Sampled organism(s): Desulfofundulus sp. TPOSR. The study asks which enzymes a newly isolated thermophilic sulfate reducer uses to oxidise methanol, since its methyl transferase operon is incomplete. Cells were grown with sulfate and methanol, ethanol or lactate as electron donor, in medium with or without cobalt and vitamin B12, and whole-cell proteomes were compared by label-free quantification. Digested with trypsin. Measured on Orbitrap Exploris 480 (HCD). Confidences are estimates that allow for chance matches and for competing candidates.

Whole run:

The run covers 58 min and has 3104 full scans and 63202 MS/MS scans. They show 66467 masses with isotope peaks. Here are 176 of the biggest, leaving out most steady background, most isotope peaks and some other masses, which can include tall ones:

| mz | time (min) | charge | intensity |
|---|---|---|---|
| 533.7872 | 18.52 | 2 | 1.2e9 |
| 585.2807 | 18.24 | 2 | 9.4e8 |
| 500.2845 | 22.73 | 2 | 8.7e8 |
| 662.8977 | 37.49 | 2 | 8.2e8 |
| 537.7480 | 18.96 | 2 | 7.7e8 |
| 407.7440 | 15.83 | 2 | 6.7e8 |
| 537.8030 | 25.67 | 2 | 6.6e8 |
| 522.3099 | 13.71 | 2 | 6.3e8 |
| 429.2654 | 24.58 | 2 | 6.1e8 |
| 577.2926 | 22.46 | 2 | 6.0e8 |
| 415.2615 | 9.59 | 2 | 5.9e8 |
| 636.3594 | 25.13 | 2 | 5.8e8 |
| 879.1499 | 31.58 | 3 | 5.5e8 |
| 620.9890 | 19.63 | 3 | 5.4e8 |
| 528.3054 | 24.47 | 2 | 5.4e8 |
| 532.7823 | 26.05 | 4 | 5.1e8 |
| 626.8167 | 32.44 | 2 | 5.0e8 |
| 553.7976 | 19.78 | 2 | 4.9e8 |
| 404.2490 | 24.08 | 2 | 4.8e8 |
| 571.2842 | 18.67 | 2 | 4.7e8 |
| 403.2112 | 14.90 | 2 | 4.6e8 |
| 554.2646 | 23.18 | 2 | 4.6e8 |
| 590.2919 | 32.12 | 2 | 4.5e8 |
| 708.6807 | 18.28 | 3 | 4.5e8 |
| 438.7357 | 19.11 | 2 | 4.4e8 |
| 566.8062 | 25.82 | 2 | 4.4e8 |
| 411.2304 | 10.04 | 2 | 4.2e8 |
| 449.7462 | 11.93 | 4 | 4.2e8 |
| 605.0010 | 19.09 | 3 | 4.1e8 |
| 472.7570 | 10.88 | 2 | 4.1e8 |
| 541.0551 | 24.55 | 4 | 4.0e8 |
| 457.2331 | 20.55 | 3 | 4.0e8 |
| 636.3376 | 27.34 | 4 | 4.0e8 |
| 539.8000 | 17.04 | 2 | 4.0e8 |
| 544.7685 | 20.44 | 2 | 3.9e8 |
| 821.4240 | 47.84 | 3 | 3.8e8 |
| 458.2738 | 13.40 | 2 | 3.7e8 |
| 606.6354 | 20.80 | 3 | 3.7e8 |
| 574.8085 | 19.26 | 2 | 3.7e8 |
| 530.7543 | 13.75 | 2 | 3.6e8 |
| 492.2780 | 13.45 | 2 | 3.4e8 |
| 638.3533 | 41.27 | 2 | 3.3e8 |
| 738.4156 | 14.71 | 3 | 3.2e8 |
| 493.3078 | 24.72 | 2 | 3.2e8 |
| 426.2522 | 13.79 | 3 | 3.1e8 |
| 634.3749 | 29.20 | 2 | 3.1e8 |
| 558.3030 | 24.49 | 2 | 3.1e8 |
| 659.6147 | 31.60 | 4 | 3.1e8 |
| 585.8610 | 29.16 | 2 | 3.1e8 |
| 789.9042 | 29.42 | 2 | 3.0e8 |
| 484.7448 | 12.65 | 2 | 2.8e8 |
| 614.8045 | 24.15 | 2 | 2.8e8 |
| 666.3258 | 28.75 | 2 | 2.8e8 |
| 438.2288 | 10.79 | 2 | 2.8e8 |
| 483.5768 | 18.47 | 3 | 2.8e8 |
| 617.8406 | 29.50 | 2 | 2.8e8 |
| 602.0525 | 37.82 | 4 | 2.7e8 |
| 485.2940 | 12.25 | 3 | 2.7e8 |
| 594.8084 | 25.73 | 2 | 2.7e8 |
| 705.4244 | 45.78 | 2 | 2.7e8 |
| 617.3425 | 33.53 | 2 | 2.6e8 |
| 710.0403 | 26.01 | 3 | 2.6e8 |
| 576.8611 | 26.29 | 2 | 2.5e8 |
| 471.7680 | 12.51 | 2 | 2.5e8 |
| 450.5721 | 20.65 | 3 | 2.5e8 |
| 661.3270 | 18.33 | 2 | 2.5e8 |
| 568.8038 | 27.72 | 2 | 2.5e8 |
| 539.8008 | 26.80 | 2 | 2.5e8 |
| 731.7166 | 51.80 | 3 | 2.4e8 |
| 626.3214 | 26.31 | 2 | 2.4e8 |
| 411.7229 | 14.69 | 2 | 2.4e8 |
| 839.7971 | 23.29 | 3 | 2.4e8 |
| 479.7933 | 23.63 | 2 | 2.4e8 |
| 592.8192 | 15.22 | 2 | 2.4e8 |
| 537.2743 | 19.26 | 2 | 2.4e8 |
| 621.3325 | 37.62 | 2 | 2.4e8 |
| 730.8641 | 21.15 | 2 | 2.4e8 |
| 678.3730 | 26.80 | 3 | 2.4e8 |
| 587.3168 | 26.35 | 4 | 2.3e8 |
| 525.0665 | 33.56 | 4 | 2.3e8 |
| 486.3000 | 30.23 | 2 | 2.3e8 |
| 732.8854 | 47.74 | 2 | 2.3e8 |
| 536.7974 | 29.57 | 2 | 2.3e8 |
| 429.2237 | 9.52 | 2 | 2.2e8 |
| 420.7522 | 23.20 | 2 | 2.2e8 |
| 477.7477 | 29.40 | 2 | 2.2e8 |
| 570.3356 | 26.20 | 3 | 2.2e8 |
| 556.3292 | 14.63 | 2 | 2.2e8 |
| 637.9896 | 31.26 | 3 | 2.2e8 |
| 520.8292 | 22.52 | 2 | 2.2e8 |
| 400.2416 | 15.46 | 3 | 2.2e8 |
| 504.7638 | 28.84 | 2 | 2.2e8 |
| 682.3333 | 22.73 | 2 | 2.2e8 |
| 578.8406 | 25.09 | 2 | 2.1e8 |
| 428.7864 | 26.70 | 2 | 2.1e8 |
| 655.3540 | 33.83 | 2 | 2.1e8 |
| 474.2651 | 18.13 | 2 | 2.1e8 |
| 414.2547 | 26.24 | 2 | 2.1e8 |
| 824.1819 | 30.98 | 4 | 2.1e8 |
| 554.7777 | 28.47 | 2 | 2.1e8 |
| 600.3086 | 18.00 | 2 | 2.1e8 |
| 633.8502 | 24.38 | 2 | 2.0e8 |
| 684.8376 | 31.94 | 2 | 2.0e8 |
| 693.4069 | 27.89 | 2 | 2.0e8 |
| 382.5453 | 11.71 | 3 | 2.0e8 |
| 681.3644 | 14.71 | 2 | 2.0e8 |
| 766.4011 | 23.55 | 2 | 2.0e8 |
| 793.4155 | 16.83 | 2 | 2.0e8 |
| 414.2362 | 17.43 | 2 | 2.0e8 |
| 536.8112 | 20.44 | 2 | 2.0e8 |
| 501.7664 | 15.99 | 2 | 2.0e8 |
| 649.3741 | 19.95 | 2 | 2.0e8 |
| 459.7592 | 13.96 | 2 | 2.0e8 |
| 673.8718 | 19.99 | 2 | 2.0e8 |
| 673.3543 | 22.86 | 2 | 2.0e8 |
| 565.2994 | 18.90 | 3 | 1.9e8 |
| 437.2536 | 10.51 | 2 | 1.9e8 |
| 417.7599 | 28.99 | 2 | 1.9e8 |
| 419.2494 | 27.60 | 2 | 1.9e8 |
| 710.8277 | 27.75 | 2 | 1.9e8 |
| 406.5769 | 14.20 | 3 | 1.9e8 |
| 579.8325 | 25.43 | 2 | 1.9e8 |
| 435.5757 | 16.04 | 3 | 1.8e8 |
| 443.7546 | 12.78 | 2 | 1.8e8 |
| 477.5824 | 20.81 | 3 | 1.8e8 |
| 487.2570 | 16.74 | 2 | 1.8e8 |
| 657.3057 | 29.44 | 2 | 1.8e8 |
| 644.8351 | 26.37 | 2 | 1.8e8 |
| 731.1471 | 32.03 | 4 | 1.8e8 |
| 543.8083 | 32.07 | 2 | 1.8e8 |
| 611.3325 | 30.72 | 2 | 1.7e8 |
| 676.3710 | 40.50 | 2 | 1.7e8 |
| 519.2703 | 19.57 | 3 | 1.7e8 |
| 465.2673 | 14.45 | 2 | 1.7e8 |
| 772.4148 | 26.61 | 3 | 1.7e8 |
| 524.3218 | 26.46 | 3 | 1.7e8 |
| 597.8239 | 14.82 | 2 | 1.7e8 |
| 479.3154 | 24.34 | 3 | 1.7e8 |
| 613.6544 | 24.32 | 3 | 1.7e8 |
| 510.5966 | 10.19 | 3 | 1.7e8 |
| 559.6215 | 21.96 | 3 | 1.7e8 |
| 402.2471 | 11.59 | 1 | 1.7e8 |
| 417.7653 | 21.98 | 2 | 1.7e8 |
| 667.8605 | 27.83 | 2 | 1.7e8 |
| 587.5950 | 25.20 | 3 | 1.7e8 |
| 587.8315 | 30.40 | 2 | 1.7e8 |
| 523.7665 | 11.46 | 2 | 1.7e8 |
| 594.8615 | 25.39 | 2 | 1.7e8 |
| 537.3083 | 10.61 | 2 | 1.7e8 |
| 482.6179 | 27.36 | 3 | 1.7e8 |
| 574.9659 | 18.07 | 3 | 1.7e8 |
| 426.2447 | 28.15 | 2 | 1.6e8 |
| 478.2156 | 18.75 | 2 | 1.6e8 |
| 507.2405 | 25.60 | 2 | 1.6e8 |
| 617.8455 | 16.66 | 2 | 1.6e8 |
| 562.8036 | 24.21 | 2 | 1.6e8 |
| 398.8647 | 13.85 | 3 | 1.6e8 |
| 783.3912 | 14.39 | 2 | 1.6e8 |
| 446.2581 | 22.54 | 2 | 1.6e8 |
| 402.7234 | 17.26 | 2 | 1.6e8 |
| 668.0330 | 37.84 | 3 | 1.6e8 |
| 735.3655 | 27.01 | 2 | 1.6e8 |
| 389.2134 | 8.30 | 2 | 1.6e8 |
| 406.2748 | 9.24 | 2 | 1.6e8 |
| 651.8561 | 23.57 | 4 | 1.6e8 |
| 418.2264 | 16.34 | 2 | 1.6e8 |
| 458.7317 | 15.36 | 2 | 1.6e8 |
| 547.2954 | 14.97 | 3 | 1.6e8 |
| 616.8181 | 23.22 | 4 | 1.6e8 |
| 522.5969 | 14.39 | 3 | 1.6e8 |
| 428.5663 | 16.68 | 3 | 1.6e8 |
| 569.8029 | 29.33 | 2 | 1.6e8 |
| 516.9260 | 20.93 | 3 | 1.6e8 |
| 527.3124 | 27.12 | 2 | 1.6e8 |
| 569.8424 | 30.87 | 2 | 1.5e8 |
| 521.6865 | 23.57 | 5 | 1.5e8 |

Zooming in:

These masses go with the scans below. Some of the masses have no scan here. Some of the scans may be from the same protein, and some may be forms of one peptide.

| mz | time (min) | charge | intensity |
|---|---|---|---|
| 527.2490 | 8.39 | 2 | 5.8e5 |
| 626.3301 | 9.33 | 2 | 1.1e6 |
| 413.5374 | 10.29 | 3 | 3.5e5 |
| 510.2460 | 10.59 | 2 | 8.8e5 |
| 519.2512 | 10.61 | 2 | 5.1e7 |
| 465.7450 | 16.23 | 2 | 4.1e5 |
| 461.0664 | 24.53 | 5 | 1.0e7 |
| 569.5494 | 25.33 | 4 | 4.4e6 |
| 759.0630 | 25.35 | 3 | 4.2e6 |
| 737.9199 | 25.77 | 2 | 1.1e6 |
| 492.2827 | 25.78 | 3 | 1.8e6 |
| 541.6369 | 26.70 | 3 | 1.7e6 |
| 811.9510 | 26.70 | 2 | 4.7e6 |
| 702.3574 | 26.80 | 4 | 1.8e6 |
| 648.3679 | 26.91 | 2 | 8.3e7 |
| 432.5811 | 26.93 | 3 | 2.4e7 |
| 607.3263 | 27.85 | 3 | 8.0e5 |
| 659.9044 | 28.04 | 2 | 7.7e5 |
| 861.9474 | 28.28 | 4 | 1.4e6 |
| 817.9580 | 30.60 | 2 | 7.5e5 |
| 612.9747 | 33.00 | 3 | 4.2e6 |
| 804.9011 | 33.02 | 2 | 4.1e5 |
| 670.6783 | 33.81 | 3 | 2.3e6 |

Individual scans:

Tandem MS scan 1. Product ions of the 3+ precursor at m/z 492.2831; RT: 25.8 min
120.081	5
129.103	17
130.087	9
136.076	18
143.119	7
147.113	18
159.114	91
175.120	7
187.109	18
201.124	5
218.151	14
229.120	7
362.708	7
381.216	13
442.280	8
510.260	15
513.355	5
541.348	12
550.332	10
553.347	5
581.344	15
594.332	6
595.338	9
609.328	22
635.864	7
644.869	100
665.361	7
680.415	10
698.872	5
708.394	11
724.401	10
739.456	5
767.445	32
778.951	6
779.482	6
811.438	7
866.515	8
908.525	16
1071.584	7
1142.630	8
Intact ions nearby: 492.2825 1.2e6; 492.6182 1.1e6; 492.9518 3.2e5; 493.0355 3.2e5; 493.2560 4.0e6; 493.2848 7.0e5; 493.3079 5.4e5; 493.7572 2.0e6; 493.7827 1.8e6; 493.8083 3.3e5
Matched peaks: 147.113 -> y1 +K | 218.151 -> y2 +A | 381.216 -> y3 +Y | 510.260 -> y4 +E | 609.328 -> y5 +V | 708.394 -> y6 +V | 595.338 -> y10++ | 644.869 -> y11++ +V | 187.109 -> b2 +SV | 442.280 -> b4 +VR | 541.348 -> b5 +V | 767.445 -> b7 +PE | 866.515 -> b8 +V | 129.103 -> y1-H2O | 130.087 -> y1-NH3 | 201.124 -> y2-NH3 | 635.864 -> y11-H2O++ | 159.114 -> a2 | 513.355 -> a5 | 229.120 -> int(EV) | 136.076 -> imm. Y
Proposed peptides:
  SVVRVPEVVEYAK, probability 99%
Protein: NADPH-dependent glutamate synthase beta chain (SAMN02745219_00786, A0A1M6CWT1, Desulfofundulus thermosubterraneus)

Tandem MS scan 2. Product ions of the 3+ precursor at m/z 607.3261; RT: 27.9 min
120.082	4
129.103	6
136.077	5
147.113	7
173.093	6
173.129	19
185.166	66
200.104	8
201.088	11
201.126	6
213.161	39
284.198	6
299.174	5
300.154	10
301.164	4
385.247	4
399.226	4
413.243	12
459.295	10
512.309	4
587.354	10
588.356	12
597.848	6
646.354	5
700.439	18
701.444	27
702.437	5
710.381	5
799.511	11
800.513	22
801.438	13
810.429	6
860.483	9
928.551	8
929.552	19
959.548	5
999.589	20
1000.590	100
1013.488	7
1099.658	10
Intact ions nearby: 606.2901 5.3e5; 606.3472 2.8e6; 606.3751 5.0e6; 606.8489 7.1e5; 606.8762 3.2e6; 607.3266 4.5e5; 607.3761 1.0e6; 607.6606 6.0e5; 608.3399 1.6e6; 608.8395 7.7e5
Matched peaks: 860.483 -> y7 | 959.548 -> y8 +V | 646.354 -> y11++ +GFQ | 710.381 -> y12++ +Q | 810.429 -> y14++ +AE | 201.126 -> b2 +SL | 173.129 -> a2 | 120.082 -> imm. F
Proposed peptides:
  SLAEQGFQVSLVEKER, probability 80%
Protein: NADPH-dependent glutamate synthase beta chain (SAMN02745219_00786, A0A1M6CWT1, Desulfofundulus thermosubterraneus), if the peptide is right

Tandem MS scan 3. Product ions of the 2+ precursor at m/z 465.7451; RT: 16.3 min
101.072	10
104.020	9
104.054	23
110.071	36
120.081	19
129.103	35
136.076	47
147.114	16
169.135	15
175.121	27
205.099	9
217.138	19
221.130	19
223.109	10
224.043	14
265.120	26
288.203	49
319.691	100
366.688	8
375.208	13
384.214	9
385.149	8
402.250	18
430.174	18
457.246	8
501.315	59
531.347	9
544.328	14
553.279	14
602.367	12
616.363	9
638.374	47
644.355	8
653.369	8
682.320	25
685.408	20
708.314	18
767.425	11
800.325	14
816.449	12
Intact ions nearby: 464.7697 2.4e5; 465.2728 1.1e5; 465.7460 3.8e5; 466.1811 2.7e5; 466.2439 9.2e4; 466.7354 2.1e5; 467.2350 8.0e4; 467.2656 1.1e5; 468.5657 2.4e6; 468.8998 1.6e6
Matched peaks: 175.121 -> y1 +R | 288.203 -> y2 +I | 402.250 -> y3 +N | 501.315 -> y4 +V | 638.374 -> y5 +H | 319.691 -> y5++ | 767.425 -> y6 +E | 384.214 -> y6++ | 430.174 -> b3 +YEH | 265.120 -> b4++ +V | 375.208 -> y6-H2O++ | 110.071 -> imm. H | 136.076 -> imm. Y
Proposed peptides:
  YEHVNIR, probability 99%
Protein: NADPH-dependent glutamate synthase beta chain (SAMN02745219_00786, A0A1M6CWT1, Desulfofundulus thermosubterraneus)

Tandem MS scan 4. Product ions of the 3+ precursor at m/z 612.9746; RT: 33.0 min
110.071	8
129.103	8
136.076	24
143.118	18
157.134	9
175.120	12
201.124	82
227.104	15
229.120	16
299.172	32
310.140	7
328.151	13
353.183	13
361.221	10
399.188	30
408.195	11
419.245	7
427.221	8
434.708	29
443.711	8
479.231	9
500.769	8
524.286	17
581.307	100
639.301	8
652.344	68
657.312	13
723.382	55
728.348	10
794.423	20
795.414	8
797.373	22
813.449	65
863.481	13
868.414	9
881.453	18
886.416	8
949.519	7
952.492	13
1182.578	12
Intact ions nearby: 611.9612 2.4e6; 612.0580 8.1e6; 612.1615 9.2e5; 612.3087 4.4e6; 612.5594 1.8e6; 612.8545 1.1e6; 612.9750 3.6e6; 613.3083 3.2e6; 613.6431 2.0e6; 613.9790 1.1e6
Matched peaks: 175.120 -> y1 +R | 361.221 -> y3 +VS | 524.286 -> y4 +Y | 581.307 -> y5 +G | 652.344 -> y6 +A | 723.382 -> y7 +A | 794.423 -> y8 +A | 881.453 -> y9 +S | 952.492 -> y10 +A | 1182.578 -> y12 +TE | 229.120 -> b2 +DI | 201.124 -> a2 | 227.104 -> int(PE) | 310.140 -> int(PET-H2O) | 328.151 -> int(PET) | 427.221 -> int(PETV) | 657.312 -> int(PETVTE) | 136.076 -> imm. Y
Proposed peptides:
  DIPETVTEASAAAGYVSR, probability 99%
Protein: NADPH-dependent glutamate synthase beta chain (SAMN02745219_00786, A0A1M6CWT1, Desulfofundulus thermosubterraneus)

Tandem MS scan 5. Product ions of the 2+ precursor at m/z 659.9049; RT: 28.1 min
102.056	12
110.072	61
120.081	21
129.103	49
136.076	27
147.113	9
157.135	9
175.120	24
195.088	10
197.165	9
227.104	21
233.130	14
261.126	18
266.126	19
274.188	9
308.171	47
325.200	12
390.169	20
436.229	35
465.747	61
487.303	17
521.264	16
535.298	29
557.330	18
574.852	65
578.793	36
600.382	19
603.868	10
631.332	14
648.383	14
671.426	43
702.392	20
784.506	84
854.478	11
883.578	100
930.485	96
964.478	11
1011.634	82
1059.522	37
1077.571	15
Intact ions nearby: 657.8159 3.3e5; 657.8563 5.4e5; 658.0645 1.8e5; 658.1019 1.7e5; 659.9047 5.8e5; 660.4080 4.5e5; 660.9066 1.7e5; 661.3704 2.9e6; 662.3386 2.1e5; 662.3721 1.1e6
Matched peaks: 175.120 -> y1 +R | 487.303 -> y5 | 600.382 -> y6 +L | 671.426 -> y7 +A | 784.506 -> y8 +I | 883.578 -> y9 +V | 1011.634 -> y10 +Q | 574.852 -> y11++ +H | 308.171 -> b3 +LGH | 436.229 -> b4 +Q | 535.298 -> b5 +V | 648.383 -> b6 +I | 702.392 -> b7-NH3 | 195.088 -> int(GH) | 266.126 -> int(HQ) | 110.072 -> imm. H
Proposed peptides:
  LGHQVIALALGAR, probability 99%
Protein: Carbamoyl phosphate synthase small chain (carA, A0A1M6BSX3, Desulfofundulus thermosubterraneus)

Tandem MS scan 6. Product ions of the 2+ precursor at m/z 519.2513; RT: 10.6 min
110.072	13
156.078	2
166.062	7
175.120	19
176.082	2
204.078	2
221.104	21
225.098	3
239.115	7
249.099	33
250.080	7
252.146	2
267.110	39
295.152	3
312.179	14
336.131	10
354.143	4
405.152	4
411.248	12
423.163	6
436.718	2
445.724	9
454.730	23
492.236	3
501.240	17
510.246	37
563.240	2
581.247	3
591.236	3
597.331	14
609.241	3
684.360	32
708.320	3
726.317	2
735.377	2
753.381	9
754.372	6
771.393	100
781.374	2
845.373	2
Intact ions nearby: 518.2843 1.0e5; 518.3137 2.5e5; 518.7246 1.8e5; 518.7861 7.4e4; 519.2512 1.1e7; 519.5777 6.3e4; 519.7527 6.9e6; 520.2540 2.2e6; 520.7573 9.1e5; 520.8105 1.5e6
Matched peaks: 175.120 -> y1 +R | 312.179 -> y2 +H | 411.248 -> y3 +V | 597.331 -> y4 +W | 684.360 -> y5 +S | 771.393 -> y6 +S | 454.730 -> y7++ +H | 267.110 -> b2 +EH | 354.143 -> b3 +S | 726.317 -> b6 +SWV | 295.152 -> y2-NH3 | 753.381 -> y6-H2O | 754.372 -> y6-NH3 | 445.724 -> y7-H2O++ | 249.099 -> b2-H2O | 336.131 -> b3-H2O | 423.163 -> b4-H2O | 609.241 -> b5-H2O | 845.373 -> b7-H2O | 239.115 -> a2 | 510.246 -> precursor-H2O++ | 225.098 -> int(HS) | 110.072 -> imm. H
Proposed peptides:
  EHSSWVHR, probability 99%
Protein: NADPH-dependent glutamate synthase beta chain (SAMN02745219_00786, A0A1M6CWT1, Desulfofundulus thermosubterraneus)

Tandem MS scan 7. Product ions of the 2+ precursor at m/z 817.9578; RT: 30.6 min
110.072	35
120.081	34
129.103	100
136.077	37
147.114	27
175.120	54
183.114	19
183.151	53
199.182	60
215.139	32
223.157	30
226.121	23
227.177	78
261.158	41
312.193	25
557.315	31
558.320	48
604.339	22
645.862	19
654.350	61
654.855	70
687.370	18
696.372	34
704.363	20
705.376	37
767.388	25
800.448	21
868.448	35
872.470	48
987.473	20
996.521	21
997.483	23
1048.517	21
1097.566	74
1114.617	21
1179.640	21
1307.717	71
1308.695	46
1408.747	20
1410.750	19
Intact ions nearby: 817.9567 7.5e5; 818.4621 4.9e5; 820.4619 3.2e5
Matched peaks: 147.114 -> y1 +K | 261.158 -> y2 +N | 604.339 -> y5 +TEI | 767.388 -> y6 +Y | 868.448 -> y7 +T | 996.521 -> y8 +Q | 1097.566 -> y9 +T | 654.350 -> y11++ +PI | 1408.747 -> y12 +T | 227.177 -> b2 +LL | 129.103 -> y1-H2O | 696.372 -> y12-NH3++ | 1114.617 -> b10-H2O | 199.182 -> a2 | 312.193 -> int(LTP) | 704.363 -> int(PITQTY) | 136.077 -> imm. Y | 654.855 -> y11++ isotope
Proposed peptides:
  LLTPITQTYTEINK, probability 99%
Protein: NADPH-dependent glutamate synthase beta chain (SAMN02745219_00786, A0A1M6CWT1, Desulfofundulus thermosubterraneus)

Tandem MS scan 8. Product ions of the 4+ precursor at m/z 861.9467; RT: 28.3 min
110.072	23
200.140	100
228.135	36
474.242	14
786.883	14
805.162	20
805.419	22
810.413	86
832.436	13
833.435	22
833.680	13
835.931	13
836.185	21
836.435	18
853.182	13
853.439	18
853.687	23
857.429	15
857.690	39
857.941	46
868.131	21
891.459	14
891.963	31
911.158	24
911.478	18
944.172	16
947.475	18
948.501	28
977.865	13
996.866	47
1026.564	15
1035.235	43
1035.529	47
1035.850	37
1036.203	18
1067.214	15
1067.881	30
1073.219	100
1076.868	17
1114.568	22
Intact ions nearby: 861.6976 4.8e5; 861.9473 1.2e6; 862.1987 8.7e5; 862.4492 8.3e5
Matched peaks: 810.413 -> y8 | 947.475 -> y9 +H | 474.242 -> y9++ | 891.459 -> y16++ | 228.135 -> b2 +NL | 200.140 -> a2 | 857.429 -> precursor-NH3++++ | 110.072 -> imm. H | 891.963 -> y16++ isotope
Proposed peptides:
  NLNDGTVEGIRHKDLPLFSVQYHPEASPGPR at M+1, probability 45%
  NLN[Deamidated]DGTVEGIRHKDLPLFSVQYHPEASPGPR, probability 10%
Protein: Carbamoyl phosphate synthase small chain (carA, A0A1M6BSX3, Desulfofundulus thermosubterraneus), if the peptide is right

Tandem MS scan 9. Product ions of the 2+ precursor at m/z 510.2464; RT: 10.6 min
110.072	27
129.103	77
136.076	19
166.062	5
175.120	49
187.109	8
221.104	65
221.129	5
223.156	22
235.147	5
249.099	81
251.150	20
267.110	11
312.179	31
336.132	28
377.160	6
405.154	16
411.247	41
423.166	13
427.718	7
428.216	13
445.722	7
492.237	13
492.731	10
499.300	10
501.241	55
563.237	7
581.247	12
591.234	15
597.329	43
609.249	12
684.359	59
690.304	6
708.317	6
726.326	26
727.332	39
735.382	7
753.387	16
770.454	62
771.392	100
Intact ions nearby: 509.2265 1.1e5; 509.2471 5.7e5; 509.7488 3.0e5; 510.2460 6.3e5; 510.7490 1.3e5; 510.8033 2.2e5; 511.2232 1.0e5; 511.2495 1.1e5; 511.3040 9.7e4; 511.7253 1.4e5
Compared with scan 6, the neutral mass is about 18.01 Da lighter. Shared peaks include that scan's y1, y2, y3, y4, y5 and y6. Shifted by that mass: scan 6's b2 to 249.099, b3 to 336.132, b6 to 708.317.
Matched peaks: 175.120 -> y1 +R | 312.179 -> y2 +H | 411.247 -> y3 +V | 597.329 -> y4 +W | 684.359 -> y5 +S | 771.392 -> y6 +S | 249.099 -> b2 +[Glu->pyro-Glu]-EH | 336.132 -> b3 +S | 423.166 -> b4 +S | 609.249 -> b5 +W | 708.317 -> b6 +V | 753.387 -> y6-H2O | 445.722 -> y7-H2O++ | 405.154 -> b4-H2O | 591.234 -> b5-H2O | 690.304 -> b6-H2O | 221.104 -> a2 | 581.247 -> a5 | 501.241 -> precursor-H2O++ | 110.072 -> imm. H
Proposed peptides:
  [Glu->pyro-Glu]-EHSSWVHR, probability 65%
Protein: NADPH-dependent glutamate synthase beta chain (SAMN02745219_00786, A0A1M6CWT1, Desulfofundulus thermosubterraneus), if the peptide is right

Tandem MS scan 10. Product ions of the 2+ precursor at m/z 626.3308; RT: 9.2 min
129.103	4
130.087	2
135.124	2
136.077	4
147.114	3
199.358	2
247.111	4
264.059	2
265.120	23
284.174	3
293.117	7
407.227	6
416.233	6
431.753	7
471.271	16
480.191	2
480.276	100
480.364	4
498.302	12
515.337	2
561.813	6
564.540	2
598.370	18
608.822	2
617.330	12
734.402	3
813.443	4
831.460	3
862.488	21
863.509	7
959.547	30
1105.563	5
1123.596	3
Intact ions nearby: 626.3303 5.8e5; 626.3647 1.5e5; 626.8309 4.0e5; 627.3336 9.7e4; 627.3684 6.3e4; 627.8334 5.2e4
Matched peaks: 147.114 -> y1 +K | 284.174 -> y2 +H | 862.488 -> y7 | 431.753 -> y7++ | 959.547 -> y8 +P | 480.276 -> y8++ | 561.813 -> y9++ +Y | 293.117 -> b2 +EY | 1105.563 -> b9 | 129.103 -> y1-H2O | 130.087 -> y1-NH3 | 471.271 -> y8-H2O++ | 265.120 -> a2 | 617.330 -> precursor-H2O++ | 136.077 -> imm. Y
Proposed peptides:
  EYPPERPVHK, probability 99%
Protein: NADPH-dependent glutamate synthase beta chain (SAMN02745219_00786, A0A1M6CWT1, Desulfofundulus thermosubterraneus)

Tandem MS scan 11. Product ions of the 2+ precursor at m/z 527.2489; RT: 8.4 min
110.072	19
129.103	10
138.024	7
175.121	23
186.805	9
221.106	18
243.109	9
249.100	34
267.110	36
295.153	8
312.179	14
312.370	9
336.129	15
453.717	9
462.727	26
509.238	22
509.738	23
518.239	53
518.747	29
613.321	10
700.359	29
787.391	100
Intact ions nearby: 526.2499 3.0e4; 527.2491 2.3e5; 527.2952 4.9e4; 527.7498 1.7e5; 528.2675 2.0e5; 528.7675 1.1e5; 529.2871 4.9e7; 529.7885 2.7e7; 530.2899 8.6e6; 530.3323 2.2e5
Relative to scan 6, this peptide measures about 16.00 Da heavier. The peaks in common include that scan's b2, y1 and y2. Shifted by that mass, divided by the ion's charge: scan 6's y4 to 613.321, y5 to 700.359, y6 to 787.391, y7++ to 462.727.
Matched peaks: 175.121 -> y1 +R | 312.179 -> y2 +H | 613.321 -> y4 +W[Oxidation]V | 700.359 -> y5 +S | 787.391 -> y6 +S | 462.727 -> y7++ +H | 267.110 -> b2 +EH | 295.153 -> y2-NH3 | 453.717 -> y7-H2O++ | 249.100 -> b2-H2O | 336.129 -> b3-H2O | 518.239 -> precursor-H2O++ | 110.072 -> imm. H
Proposed peptides:
  EHSSW[Oxidation]VHR, probability 75%
Protein: NADPH-dependent glutamate synthase beta chain (SAMN02745219_00786, A0A1M6CWT1, Desulfofundulus thermosubterraneus), if the peptide is right

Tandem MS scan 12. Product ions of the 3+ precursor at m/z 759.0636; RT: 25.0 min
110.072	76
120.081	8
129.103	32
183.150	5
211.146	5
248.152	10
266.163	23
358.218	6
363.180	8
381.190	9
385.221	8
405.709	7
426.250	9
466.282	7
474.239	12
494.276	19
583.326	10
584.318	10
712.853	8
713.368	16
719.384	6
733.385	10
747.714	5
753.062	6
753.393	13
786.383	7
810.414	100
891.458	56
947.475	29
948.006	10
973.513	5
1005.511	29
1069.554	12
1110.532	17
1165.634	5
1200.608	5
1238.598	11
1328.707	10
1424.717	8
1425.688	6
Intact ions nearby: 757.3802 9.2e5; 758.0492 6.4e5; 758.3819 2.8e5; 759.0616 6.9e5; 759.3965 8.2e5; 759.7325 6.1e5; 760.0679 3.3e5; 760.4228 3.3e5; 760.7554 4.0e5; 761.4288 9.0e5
Matched peaks: 426.250 -> y4 | 584.318 -> y6 +AS | 713.368 -> y7 +E | 810.414 -> y8 +P | 405.709 -> y8++ | 947.475 -> y9 +H | 474.239 -> y9++ | 1110.532 -> y10 +Y | 1238.598 -> y11 +Q | 1424.717 -> y13 +SV | 712.853 -> y13++ | 786.383 -> y14++ +F | 891.458 -> y16++ +PL | 948.006 -> y17++ +L | 1005.511 -> y18++ +D | 1069.554 -> y19++ +K | 266.163 -> b2 +HK | 381.190 -> b3 +D | 494.276 -> b4 +L | 1165.634 -> b10 | 583.326 -> b10++ | 1328.707 -> b11 +Y | 733.385 -> b12++ +H | 248.152 -> b2-H2O | 363.180 -> b3-H2O | 466.282 -> a4 | 753.062 -> precursor-H2O+++ | 753.393 -> precursor-NH3+++ | 183.150 -> int(LP-CO) | 211.146 -> int(LP) | 110.072 -> imm. H | 120.081 -> imm. F
Proposed peptides:
  HKDLPLFSVQYHPEASPGPR, probability 99%
Protein: Carbamoyl phosphate synthase small chain (carA, A0A1M6BSX3, Desulfofundulus thermosubterraneus)

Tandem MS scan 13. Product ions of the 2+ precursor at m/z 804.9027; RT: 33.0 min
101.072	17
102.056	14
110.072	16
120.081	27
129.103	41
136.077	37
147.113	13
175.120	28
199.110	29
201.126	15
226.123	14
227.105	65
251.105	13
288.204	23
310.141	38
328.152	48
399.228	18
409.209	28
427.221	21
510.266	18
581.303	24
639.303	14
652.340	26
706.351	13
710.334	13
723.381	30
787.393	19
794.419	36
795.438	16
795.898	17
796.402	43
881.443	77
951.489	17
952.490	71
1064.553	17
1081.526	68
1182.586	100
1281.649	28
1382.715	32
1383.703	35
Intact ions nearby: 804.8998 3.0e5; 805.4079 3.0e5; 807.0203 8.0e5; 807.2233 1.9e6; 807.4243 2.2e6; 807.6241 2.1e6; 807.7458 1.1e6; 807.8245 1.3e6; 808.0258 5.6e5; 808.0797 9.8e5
Relative to scan 4, this peptide measures about 228.11 Da lighter. The two peak together, so the shorter may have broken off the longer in the ion source. Shared peaks include that scan's y1, y5, y6, y7, y8, y9, y10 and y12.
Matched peaks: 175.120 -> y1 +R | 581.303 -> y5 | 652.340 -> y6 +A | 723.381 -> y7 +A | 794.419 -> y8 +A | 881.443 -> y9 +S | 952.490 -> y10 +A | 1081.526 -> y11 +E | 1182.586 -> y12 +T | 1281.649 -> y13 +V | 1382.715 -> y14 +T | 227.105 -> b2 +PE | 328.152 -> b3 +T | 427.221 -> b4 +V | 706.351 -> y7-NH3 | 310.141 -> b3-H2O | 409.209 -> b4-H2O | 510.266 -> b5-H2O | 639.303 -> b6-H2O | 710.334 -> b7-H2O | 199.110 -> a2 | 399.228 -> a4 | 795.898 -> precursor-H2O++ | 796.402 -> precursor-NH3++ | 201.126 -> int(TV) | 102.056 -> imm. E | 136.077 -> imm. Y
Proposed peptides:
  PETVTEASAAAGYVSR, probability 99%
Protein: NADPH-dependent glutamate synthase beta chain (SAMN02745219_00786, A0A1M6CWT1, Desulfofundulus thermosubterraneus)

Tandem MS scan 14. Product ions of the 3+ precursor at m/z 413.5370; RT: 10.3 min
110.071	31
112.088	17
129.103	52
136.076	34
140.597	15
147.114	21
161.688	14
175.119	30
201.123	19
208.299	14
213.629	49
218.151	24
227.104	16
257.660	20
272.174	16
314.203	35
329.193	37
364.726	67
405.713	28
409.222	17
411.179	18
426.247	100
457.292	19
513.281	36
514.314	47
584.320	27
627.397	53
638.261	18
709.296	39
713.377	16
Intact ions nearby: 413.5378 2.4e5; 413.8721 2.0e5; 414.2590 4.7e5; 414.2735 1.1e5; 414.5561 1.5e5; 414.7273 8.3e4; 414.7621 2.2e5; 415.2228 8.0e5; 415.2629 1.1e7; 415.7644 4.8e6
Against scan 12, the neutral mass is about 1036.58 Da lighter. Shared peaks include that scan's y4, y6 and y8++.
Matched peaks: 175.119 -> y1 +R | 272.174 -> y2 +P | 329.193 -> y3 +G | 426.247 -> y4 +P | 213.629 -> y4++ | 513.281 -> y5 +S | 584.320 -> y6 +A | 405.713 -> y8++ +PE | 409.222 -> y4-NH3 | 411.179 -> b3-H2O | 638.261 -> b5-NH3 | 709.296 -> b6-NH3 | 227.104 -> int(PE) | 110.071 -> imm. H | 112.088 -> imm. R-NH3 | 136.076 -> imm. Y
Proposed peptides:
  QYHPEASPGPR, probability 99%
Protein: Carbamoyl phosphate synthase small chain (carA, A0A1M6BSX3, Desulfofundulus thermosubterraneus)

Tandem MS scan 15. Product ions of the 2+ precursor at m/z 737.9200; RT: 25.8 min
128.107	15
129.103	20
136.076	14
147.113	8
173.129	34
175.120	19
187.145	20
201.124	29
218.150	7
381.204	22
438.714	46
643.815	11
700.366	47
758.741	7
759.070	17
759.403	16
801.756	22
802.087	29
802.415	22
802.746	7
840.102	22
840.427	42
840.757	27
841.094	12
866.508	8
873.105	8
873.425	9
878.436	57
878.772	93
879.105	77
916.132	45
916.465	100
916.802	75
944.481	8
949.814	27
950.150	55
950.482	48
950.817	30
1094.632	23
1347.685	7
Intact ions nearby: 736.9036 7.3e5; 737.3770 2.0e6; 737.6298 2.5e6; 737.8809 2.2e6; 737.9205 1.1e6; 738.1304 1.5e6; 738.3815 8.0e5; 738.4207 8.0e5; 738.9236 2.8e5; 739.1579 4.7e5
Same neutral mass as scan 1, in a different charge state and at about the same time. The peaks in common include that scan's b8, y1 and y2.
Matched peaks: 147.113 -> y1 +K | 218.150 -> y2 +A | 866.508 -> b8 | 1094.632 -> b10 +VE | 129.103 -> y1-H2O | 201.124 -> y2-NH3 | 916.465 -> y8-H2O | 136.076 -> imm. Y
Proposed peptides:
  SVVRVPEVVEYAK, probability 70%
Protein: NADPH-dependent glutamate synthase beta chain (SAMN02745219_00786, A0A1M6CWT1, Desulfofundulus thermosubterraneus), if the peptide is right

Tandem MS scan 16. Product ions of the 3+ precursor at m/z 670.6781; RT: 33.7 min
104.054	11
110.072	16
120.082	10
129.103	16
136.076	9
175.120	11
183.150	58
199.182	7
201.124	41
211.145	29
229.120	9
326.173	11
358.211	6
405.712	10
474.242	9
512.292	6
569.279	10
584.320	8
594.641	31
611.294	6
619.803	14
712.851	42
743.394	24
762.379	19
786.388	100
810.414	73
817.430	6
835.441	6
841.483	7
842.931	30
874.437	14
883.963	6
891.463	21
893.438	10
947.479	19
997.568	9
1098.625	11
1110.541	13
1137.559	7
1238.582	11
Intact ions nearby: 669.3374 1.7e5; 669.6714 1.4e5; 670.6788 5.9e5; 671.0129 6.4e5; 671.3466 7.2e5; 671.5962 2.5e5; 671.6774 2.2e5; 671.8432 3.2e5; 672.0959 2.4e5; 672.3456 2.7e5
Against scan 12, this peptide measures about 265.16 Da lighter. The peaks in common include scan 12's y8, y8++, y9, y9++, y10, y13++, y14++ and y16++. Moved by the same mass: that scan's b4 to 229.120 (b2 here).
Matched peaks: 175.120 -> y1 +R | 584.320 -> y6 | 810.414 -> y8 +PE | 405.712 -> y8++ | 947.479 -> y9 +H | 474.242 -> y9++ | 1110.541 -> y10 +Y | 619.803 -> y11++ +Q | 712.851 -> y13++ +SV | 786.388 -> y14++ +F | 842.931 -> y15++ +L | 891.463 -> y16++ +P | 594.641 -> y16+++ | 229.120 -> b2 +DL | 326.173 -> b3 +P | 611.294 -> y11-NH3++ | 201.124 -> a2 | 183.150 -> int(LP-CO) | 211.145 -> int(LP) | 110.072 -> imm. H | 120.082 -> imm. F | 136.076 -> imm. Y
Proposed peptides:
  DLPLFSVQYHPEASPGPR, probability 99%
Protein: Carbamoyl phosphate synthase small chain (carA, A0A1M6BSX3, Desulfofundulus thermosubterraneus)

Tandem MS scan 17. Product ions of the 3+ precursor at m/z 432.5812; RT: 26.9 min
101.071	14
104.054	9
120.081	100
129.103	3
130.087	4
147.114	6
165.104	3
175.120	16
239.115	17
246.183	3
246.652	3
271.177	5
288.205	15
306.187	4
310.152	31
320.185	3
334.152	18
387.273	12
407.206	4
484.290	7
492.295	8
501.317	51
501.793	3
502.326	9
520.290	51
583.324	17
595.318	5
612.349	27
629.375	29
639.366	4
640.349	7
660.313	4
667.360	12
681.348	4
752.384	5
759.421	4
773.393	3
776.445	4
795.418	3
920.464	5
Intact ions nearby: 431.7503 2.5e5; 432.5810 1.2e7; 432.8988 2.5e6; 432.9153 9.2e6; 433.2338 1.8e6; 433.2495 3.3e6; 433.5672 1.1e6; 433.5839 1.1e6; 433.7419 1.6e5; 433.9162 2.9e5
Matched peaks: 175.120 -> y1 +R | 288.205 -> y2 +L | 387.273 -> y3 +V | 501.317 -> y4 +N | 629.375 -> y5 +Q | 776.445 -> y6 +F | 239.115 -> b2 +TH | 310.152 -> b3 +A | 407.206 -> b4 +P | 520.290 -> b5 +L | 667.360 -> b6 +F | 795.418 -> b7 +Q | 271.177 -> y2-NH3 | 484.290 -> y4-NH3 | 612.349 -> y5-NH3 | 759.421 -> y6-NH3 | 492.295 -> a5 | 639.366 -> a6 | 101.071 -> imm. Q | 120.081 -> imm. F
Proposed peptides:
  THAPLFQNVLR, probability 99%
Protein: NADPH-dependent glutamate synthase beta chain (SAMN02745219_00786, A0A1M6CWT1, Desulfofundulus thermosubterraneus)

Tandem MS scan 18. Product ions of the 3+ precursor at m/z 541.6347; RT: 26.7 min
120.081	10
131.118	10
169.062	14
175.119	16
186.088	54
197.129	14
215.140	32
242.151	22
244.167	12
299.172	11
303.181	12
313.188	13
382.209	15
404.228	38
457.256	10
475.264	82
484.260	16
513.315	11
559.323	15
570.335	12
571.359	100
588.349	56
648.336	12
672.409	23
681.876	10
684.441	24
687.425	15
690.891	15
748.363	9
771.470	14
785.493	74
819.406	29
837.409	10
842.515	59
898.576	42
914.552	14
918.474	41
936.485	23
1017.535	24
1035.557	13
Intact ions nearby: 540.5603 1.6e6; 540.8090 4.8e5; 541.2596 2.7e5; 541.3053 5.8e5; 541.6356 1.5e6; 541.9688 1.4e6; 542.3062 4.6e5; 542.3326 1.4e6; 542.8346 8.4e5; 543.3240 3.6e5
Matched peaks: 175.119 -> y1 +R | 303.181 -> y3 +GA | 404.228 -> y4 +T | 475.264 -> y5 +A | 588.349 -> y6 +L | 687.425 -> y7 +V | 914.552 -> y10 +GAV | 690.891 -> y14++ | 837.409 -> b8 | 936.485 -> b9 +V | 1035.557 -> b10 +V | 457.256 -> y5-H2O | 570.335 -> y6-H2O | 681.876 -> y14-H2O++ | 748.363 -> b7-H2O | 819.406 -> b8-H2O | 918.474 -> b9-H2O | 1017.535 -> b10-H2O | 215.140 -> a2
Proposed peptides:
  ELEISHGAVVLATGAR, probability 99%
Protein: NADPH-dependent glutamate synthase beta chain (SAMN02745219_00786, A0A1M6CWT1, Desulfofundulus thermosubterraneus)
Probable second peptide in the scan: GQITIPVTVR (2+, m/z 542.33): 186.088 -> b2 | 299.172 -> b3 | 571.359 -> y5 | 684.441 -> y6 | 785.493 -> y7 | 898.576 -> y8

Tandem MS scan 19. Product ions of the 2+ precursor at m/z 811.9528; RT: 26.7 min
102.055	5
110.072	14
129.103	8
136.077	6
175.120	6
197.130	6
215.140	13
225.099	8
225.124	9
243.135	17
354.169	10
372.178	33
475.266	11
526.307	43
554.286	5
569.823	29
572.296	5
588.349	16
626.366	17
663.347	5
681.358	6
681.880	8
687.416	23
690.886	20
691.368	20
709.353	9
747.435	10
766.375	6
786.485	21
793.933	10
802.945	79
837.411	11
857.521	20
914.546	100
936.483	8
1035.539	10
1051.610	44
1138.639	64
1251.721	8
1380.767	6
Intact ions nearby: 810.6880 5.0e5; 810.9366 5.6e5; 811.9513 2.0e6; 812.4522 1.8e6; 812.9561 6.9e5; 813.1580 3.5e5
The same neutral mass as scan 18, at another charge and at about the same time. The peaks in common include that scan's b8, b9, y1, y5, y6, y7, y10 and y14++.
Matched peaks: 175.120 -> y1 +R | 475.266 -> y5 | 588.349 -> y6 +L | 687.416 -> y7 +V | 786.485 -> y8 +V | 857.521 -> y9 +A | 914.546 -> y10 +G | 1051.610 -> y11 +H | 526.307 -> y11++ | 1138.639 -> y12 +S | 569.823 -> y12++ | 1251.721 -> y13 +I | 626.366 -> y13++ | 1380.767 -> y14 +E | 690.886 -> y14++ | 747.435 -> y15++ +L | 243.135 -> b2 +EL | 372.178 -> b3 +E | 572.296 -> b5 +IS | 709.353 -> b6 +H | 766.375 -> b7 +G | 837.411 -> b8 +A | 936.483 -> b9 +V | 681.880 -> y14-H2O++ | 225.124 -> b2-H2O | 354.169 -> b3-H2O | 554.286 -> b5-H2O | 102.055 -> a1 | 215.140 -> a2 | 681.358 -> a6 | 802.945 -> precursor-H2O++ | 225.099 -> int(SH) | 110.072 -> imm. H
Proposed peptides:
  ELEISHGAVVLATGAR, probability 99%
Protein: NADPH-dependent glutamate synthase beta chain (SAMN02745219_00786, A0A1M6CWT1, Desulfofundulus thermosubterraneus)

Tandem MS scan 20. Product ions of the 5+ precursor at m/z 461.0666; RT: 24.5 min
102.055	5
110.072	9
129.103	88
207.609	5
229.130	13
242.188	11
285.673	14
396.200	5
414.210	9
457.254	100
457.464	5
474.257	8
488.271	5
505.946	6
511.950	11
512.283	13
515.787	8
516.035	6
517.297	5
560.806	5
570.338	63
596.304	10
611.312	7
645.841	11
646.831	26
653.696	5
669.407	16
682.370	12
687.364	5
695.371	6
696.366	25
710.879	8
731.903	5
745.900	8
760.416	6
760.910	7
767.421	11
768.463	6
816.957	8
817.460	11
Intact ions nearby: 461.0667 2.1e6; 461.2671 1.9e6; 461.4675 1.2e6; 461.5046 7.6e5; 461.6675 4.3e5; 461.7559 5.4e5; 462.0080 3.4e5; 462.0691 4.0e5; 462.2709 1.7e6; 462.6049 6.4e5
Matched peaks: 457.254 -> y5 | 229.130 -> y5++ | 570.338 -> y6 +L | 285.673 -> y6++ | 669.407 -> y7 +V | 517.297 -> y11++ | 653.696 -> y19+++ | 242.188 -> b2 +IK | 731.903 -> b13++ | 488.271 -> b13+++ | 767.421 -> b14++ +A | 511.950 -> b14+++ | 816.957 -> b15++ +V | 457.464 -> precursor-H2O^5 | 102.055 -> imm. E | 110.072 -> imm. H | 512.283 -> b14+++ isotope | 817.460 -> b15++ isotope
Proposed peptides:
  IKTPEKELEISHGAVVLAT[Dehydrated]GAR, probability 35%
Protein: NADPH-dependent glutamate synthase beta chain (SAMN02745219_00786, A0A1M6CWT1, Desulfofundulus thermosubterraneus), if the peptide is right

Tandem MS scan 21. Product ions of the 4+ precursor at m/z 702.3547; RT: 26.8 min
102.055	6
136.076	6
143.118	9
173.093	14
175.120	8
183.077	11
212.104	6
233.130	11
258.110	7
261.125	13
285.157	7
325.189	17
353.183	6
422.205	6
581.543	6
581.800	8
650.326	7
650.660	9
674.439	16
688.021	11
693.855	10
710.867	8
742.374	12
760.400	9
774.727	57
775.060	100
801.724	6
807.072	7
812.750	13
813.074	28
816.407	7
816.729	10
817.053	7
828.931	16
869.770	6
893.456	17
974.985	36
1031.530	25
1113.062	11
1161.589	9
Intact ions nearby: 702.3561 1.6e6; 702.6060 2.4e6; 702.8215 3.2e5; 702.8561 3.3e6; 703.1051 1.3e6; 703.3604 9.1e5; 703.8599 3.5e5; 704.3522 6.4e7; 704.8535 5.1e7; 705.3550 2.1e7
Matched peaks: 175.120 -> y1 +R | 710.867 -> y11++ | 760.400 -> y12++ +V | 828.931 -> y13++ +H | 893.456 -> y14++ +E | 974.985 -> y15++ +Y | 650.326 -> y15+++ | 1031.530 -> y16++ +L | 688.021 -> y16+++ | 1113.062 -> y17++ +Y | 742.374 -> y17+++ | 1161.589 -> y18++ +P | 774.727 -> y18+++ | 812.750 -> y19+++ +N | 258.110 -> b3 +EAG | 183.077 -> b2-H2O | 353.183 -> b4-H2O | 102.055 -> a1 | 173.093 -> a2 | 212.104 -> int(NP) | 233.130 -> int(PY-CO) | 261.125 -> int(PY) | 285.157 -> int(GLN) | 325.189 -> int(LNP) | 136.076 -> imm. Y | 650.660 -> y15+++ isotope | 775.060 -> y18+++ isotope
Proposed peptides:
  EAGLNPYLYEHVNIREHSSWVHR, probability 99%
Protein: NADPH-dependent glutamate synthase beta chain (SAMN02745219_00786, A0A1M6CWT1, Desulfofundulus thermosubterraneus)

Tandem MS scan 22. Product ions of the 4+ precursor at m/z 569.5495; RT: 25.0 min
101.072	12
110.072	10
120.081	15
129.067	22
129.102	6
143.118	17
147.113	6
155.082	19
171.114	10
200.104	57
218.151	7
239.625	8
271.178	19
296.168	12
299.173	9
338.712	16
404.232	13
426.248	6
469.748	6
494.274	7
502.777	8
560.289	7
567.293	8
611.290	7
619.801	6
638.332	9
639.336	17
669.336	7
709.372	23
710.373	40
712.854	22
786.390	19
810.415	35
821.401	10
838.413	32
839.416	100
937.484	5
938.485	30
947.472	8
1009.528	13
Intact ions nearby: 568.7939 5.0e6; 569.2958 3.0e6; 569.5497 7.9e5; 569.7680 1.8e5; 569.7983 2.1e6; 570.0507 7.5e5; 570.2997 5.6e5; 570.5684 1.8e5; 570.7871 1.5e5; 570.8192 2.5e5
The same neutral mass as scan 12, at another charge and at about the same time. The peaks in common include that scan's b4, y4, y8, y9, y13++ and y14++.
Matched peaks: 426.248 -> y4 | 810.415 -> y8 | 947.472 -> y9 +H | 619.801 -> y11++ +QY | 669.336 -> y12++ +V | 712.854 -> y13++ +S | 786.390 -> y14++ +F | 494.274 -> b4 | 296.168 -> b5++ +P | 567.293 -> y6-NH3 | 611.290 -> y11-NH3++ | 101.072 -> imm. Q | 110.072 -> imm. H | 120.081 -> imm. F
Proposed peptides:
  HKDLPLFSVQYHPEASPGPR, probability 90%
Protein: Carbamoyl phosphate synthase small chain (carA, A0A1M6BSX3, Desulfofundulus thermosubterraneus)

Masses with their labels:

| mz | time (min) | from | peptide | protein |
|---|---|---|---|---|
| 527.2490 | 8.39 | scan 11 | EHSSW[Oxidation]VHR (uncertain) | NADPH-dependent glutamate synthase beta chain (A0A1M6CWT1), if the peptide is right |
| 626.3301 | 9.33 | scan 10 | EYPPERPVHK | NADPH-dependent glutamate synthase beta chain (A0A1M6CWT1) |
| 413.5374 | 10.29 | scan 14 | QYHPEASPGPR | carA |
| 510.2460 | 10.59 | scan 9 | [Glu->pyro-Glu]-EHSSWVHR (uncertain) | NADPH-dependent glutamate synthase beta chain (A0A1M6CWT1), if the peptide is right |
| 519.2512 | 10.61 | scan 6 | EHSSWVHR | NADPH-dependent glutamate synthase beta chain (A0A1M6CWT1) |
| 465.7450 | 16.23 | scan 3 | YEHVNIR | NADPH-dependent glutamate synthase beta chain (A0A1M6CWT1) |
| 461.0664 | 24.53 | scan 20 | IKTPEKELEISHGAVVLAT[Dehydrated]GAR (only a guess) | NADPH-dependent glutamate synthase beta chain (A0A1M6CWT1), if the peptide is right |
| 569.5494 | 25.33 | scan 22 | HKDLPLFSVQYHPEASPGPR | carA |
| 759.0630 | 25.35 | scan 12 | HKDLPLFSVQYHPEASPGPR | carA |
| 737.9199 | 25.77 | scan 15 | SVVRVPEVVEYAK (uncertain) | NADPH-dependent glutamate synthase beta chain (A0A1M6CWT1), if the peptide is right |
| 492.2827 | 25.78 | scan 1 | SVVRVPEVVEYAK | NADPH-dependent glutamate synthase beta chain (A0A1M6CWT1) |
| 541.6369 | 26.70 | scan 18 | ELEISHGAVVLATGAR | NADPH-dependent glutamate synthase beta chain (A0A1M6CWT1) |
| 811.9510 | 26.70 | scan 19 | ELEISHGAVVLATGAR | NADPH-dependent glutamate synthase beta chain (A0A1M6CWT1) |
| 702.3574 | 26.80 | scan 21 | EAGLNPYLYEHVNIREHSSWVHR | NADPH-dependent glutamate synthase beta chain (A0A1M6CWT1) |
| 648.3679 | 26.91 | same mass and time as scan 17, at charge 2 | THAPLFQNVLR | NADPH-dependent glutamate synthase beta chain (A0A1M6CWT1) |
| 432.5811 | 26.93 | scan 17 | THAPLFQNVLR | NADPH-dependent glutamate synthase beta chain (A0A1M6CWT1) |
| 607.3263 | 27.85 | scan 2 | SLAEQGFQVSLVEKER (uncertain) | NADPH-dependent glutamate synthase beta chain (A0A1M6CWT1), if the peptide is right |
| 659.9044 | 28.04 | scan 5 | LGHQVIALALGAR | carA |
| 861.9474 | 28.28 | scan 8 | NLNDGTVEGIRHKDLPLFSVQYHPEASPGPR at M+1 (only a guess) | carA, if the peptide is right |
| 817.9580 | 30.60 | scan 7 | LLTPITQTYTEINK | NADPH-dependent glutamate synthase beta chain (A0A1M6CWT1) |
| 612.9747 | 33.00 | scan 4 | DIPETVTEASAAAGYVSR | NADPH-dependent glutamate synthase beta chain (A0A1M6CWT1) |
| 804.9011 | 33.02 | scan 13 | PETVTEASAAAGYVSR | NADPH-dependent glutamate synthase beta chain (A0A1M6CWT1) |
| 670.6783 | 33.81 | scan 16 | DLPLFSVQYHPEASPGPR | carA |

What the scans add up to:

- Scans 1, 3, 4, 6, 7, 10, 13, 17, 18, 19 and 21: 10 peptides of NADPH-dependent glutamate synthase beta chain (SAMN02745219_00786, A0A1M6CWT1, Desulfofundulus thermosubterraneus). These scans cover residues 879-896, 910-919, 937-949, 993-1026, 1049-1062 and 1157-1172 of its 1176 residues. Scans 2, 9, 11, 15 and 20 may belong here too.
- Scans 5, 12, 14, 16 and 22: 4 peptides of Carbamoyl phosphate synthase small chain (carA, A0A1M6BSX3, Desulfofundulus thermosubterraneus). These scans cover residues 250-262 and 323-342 of its 358 residues. Scan 8 may belong here too.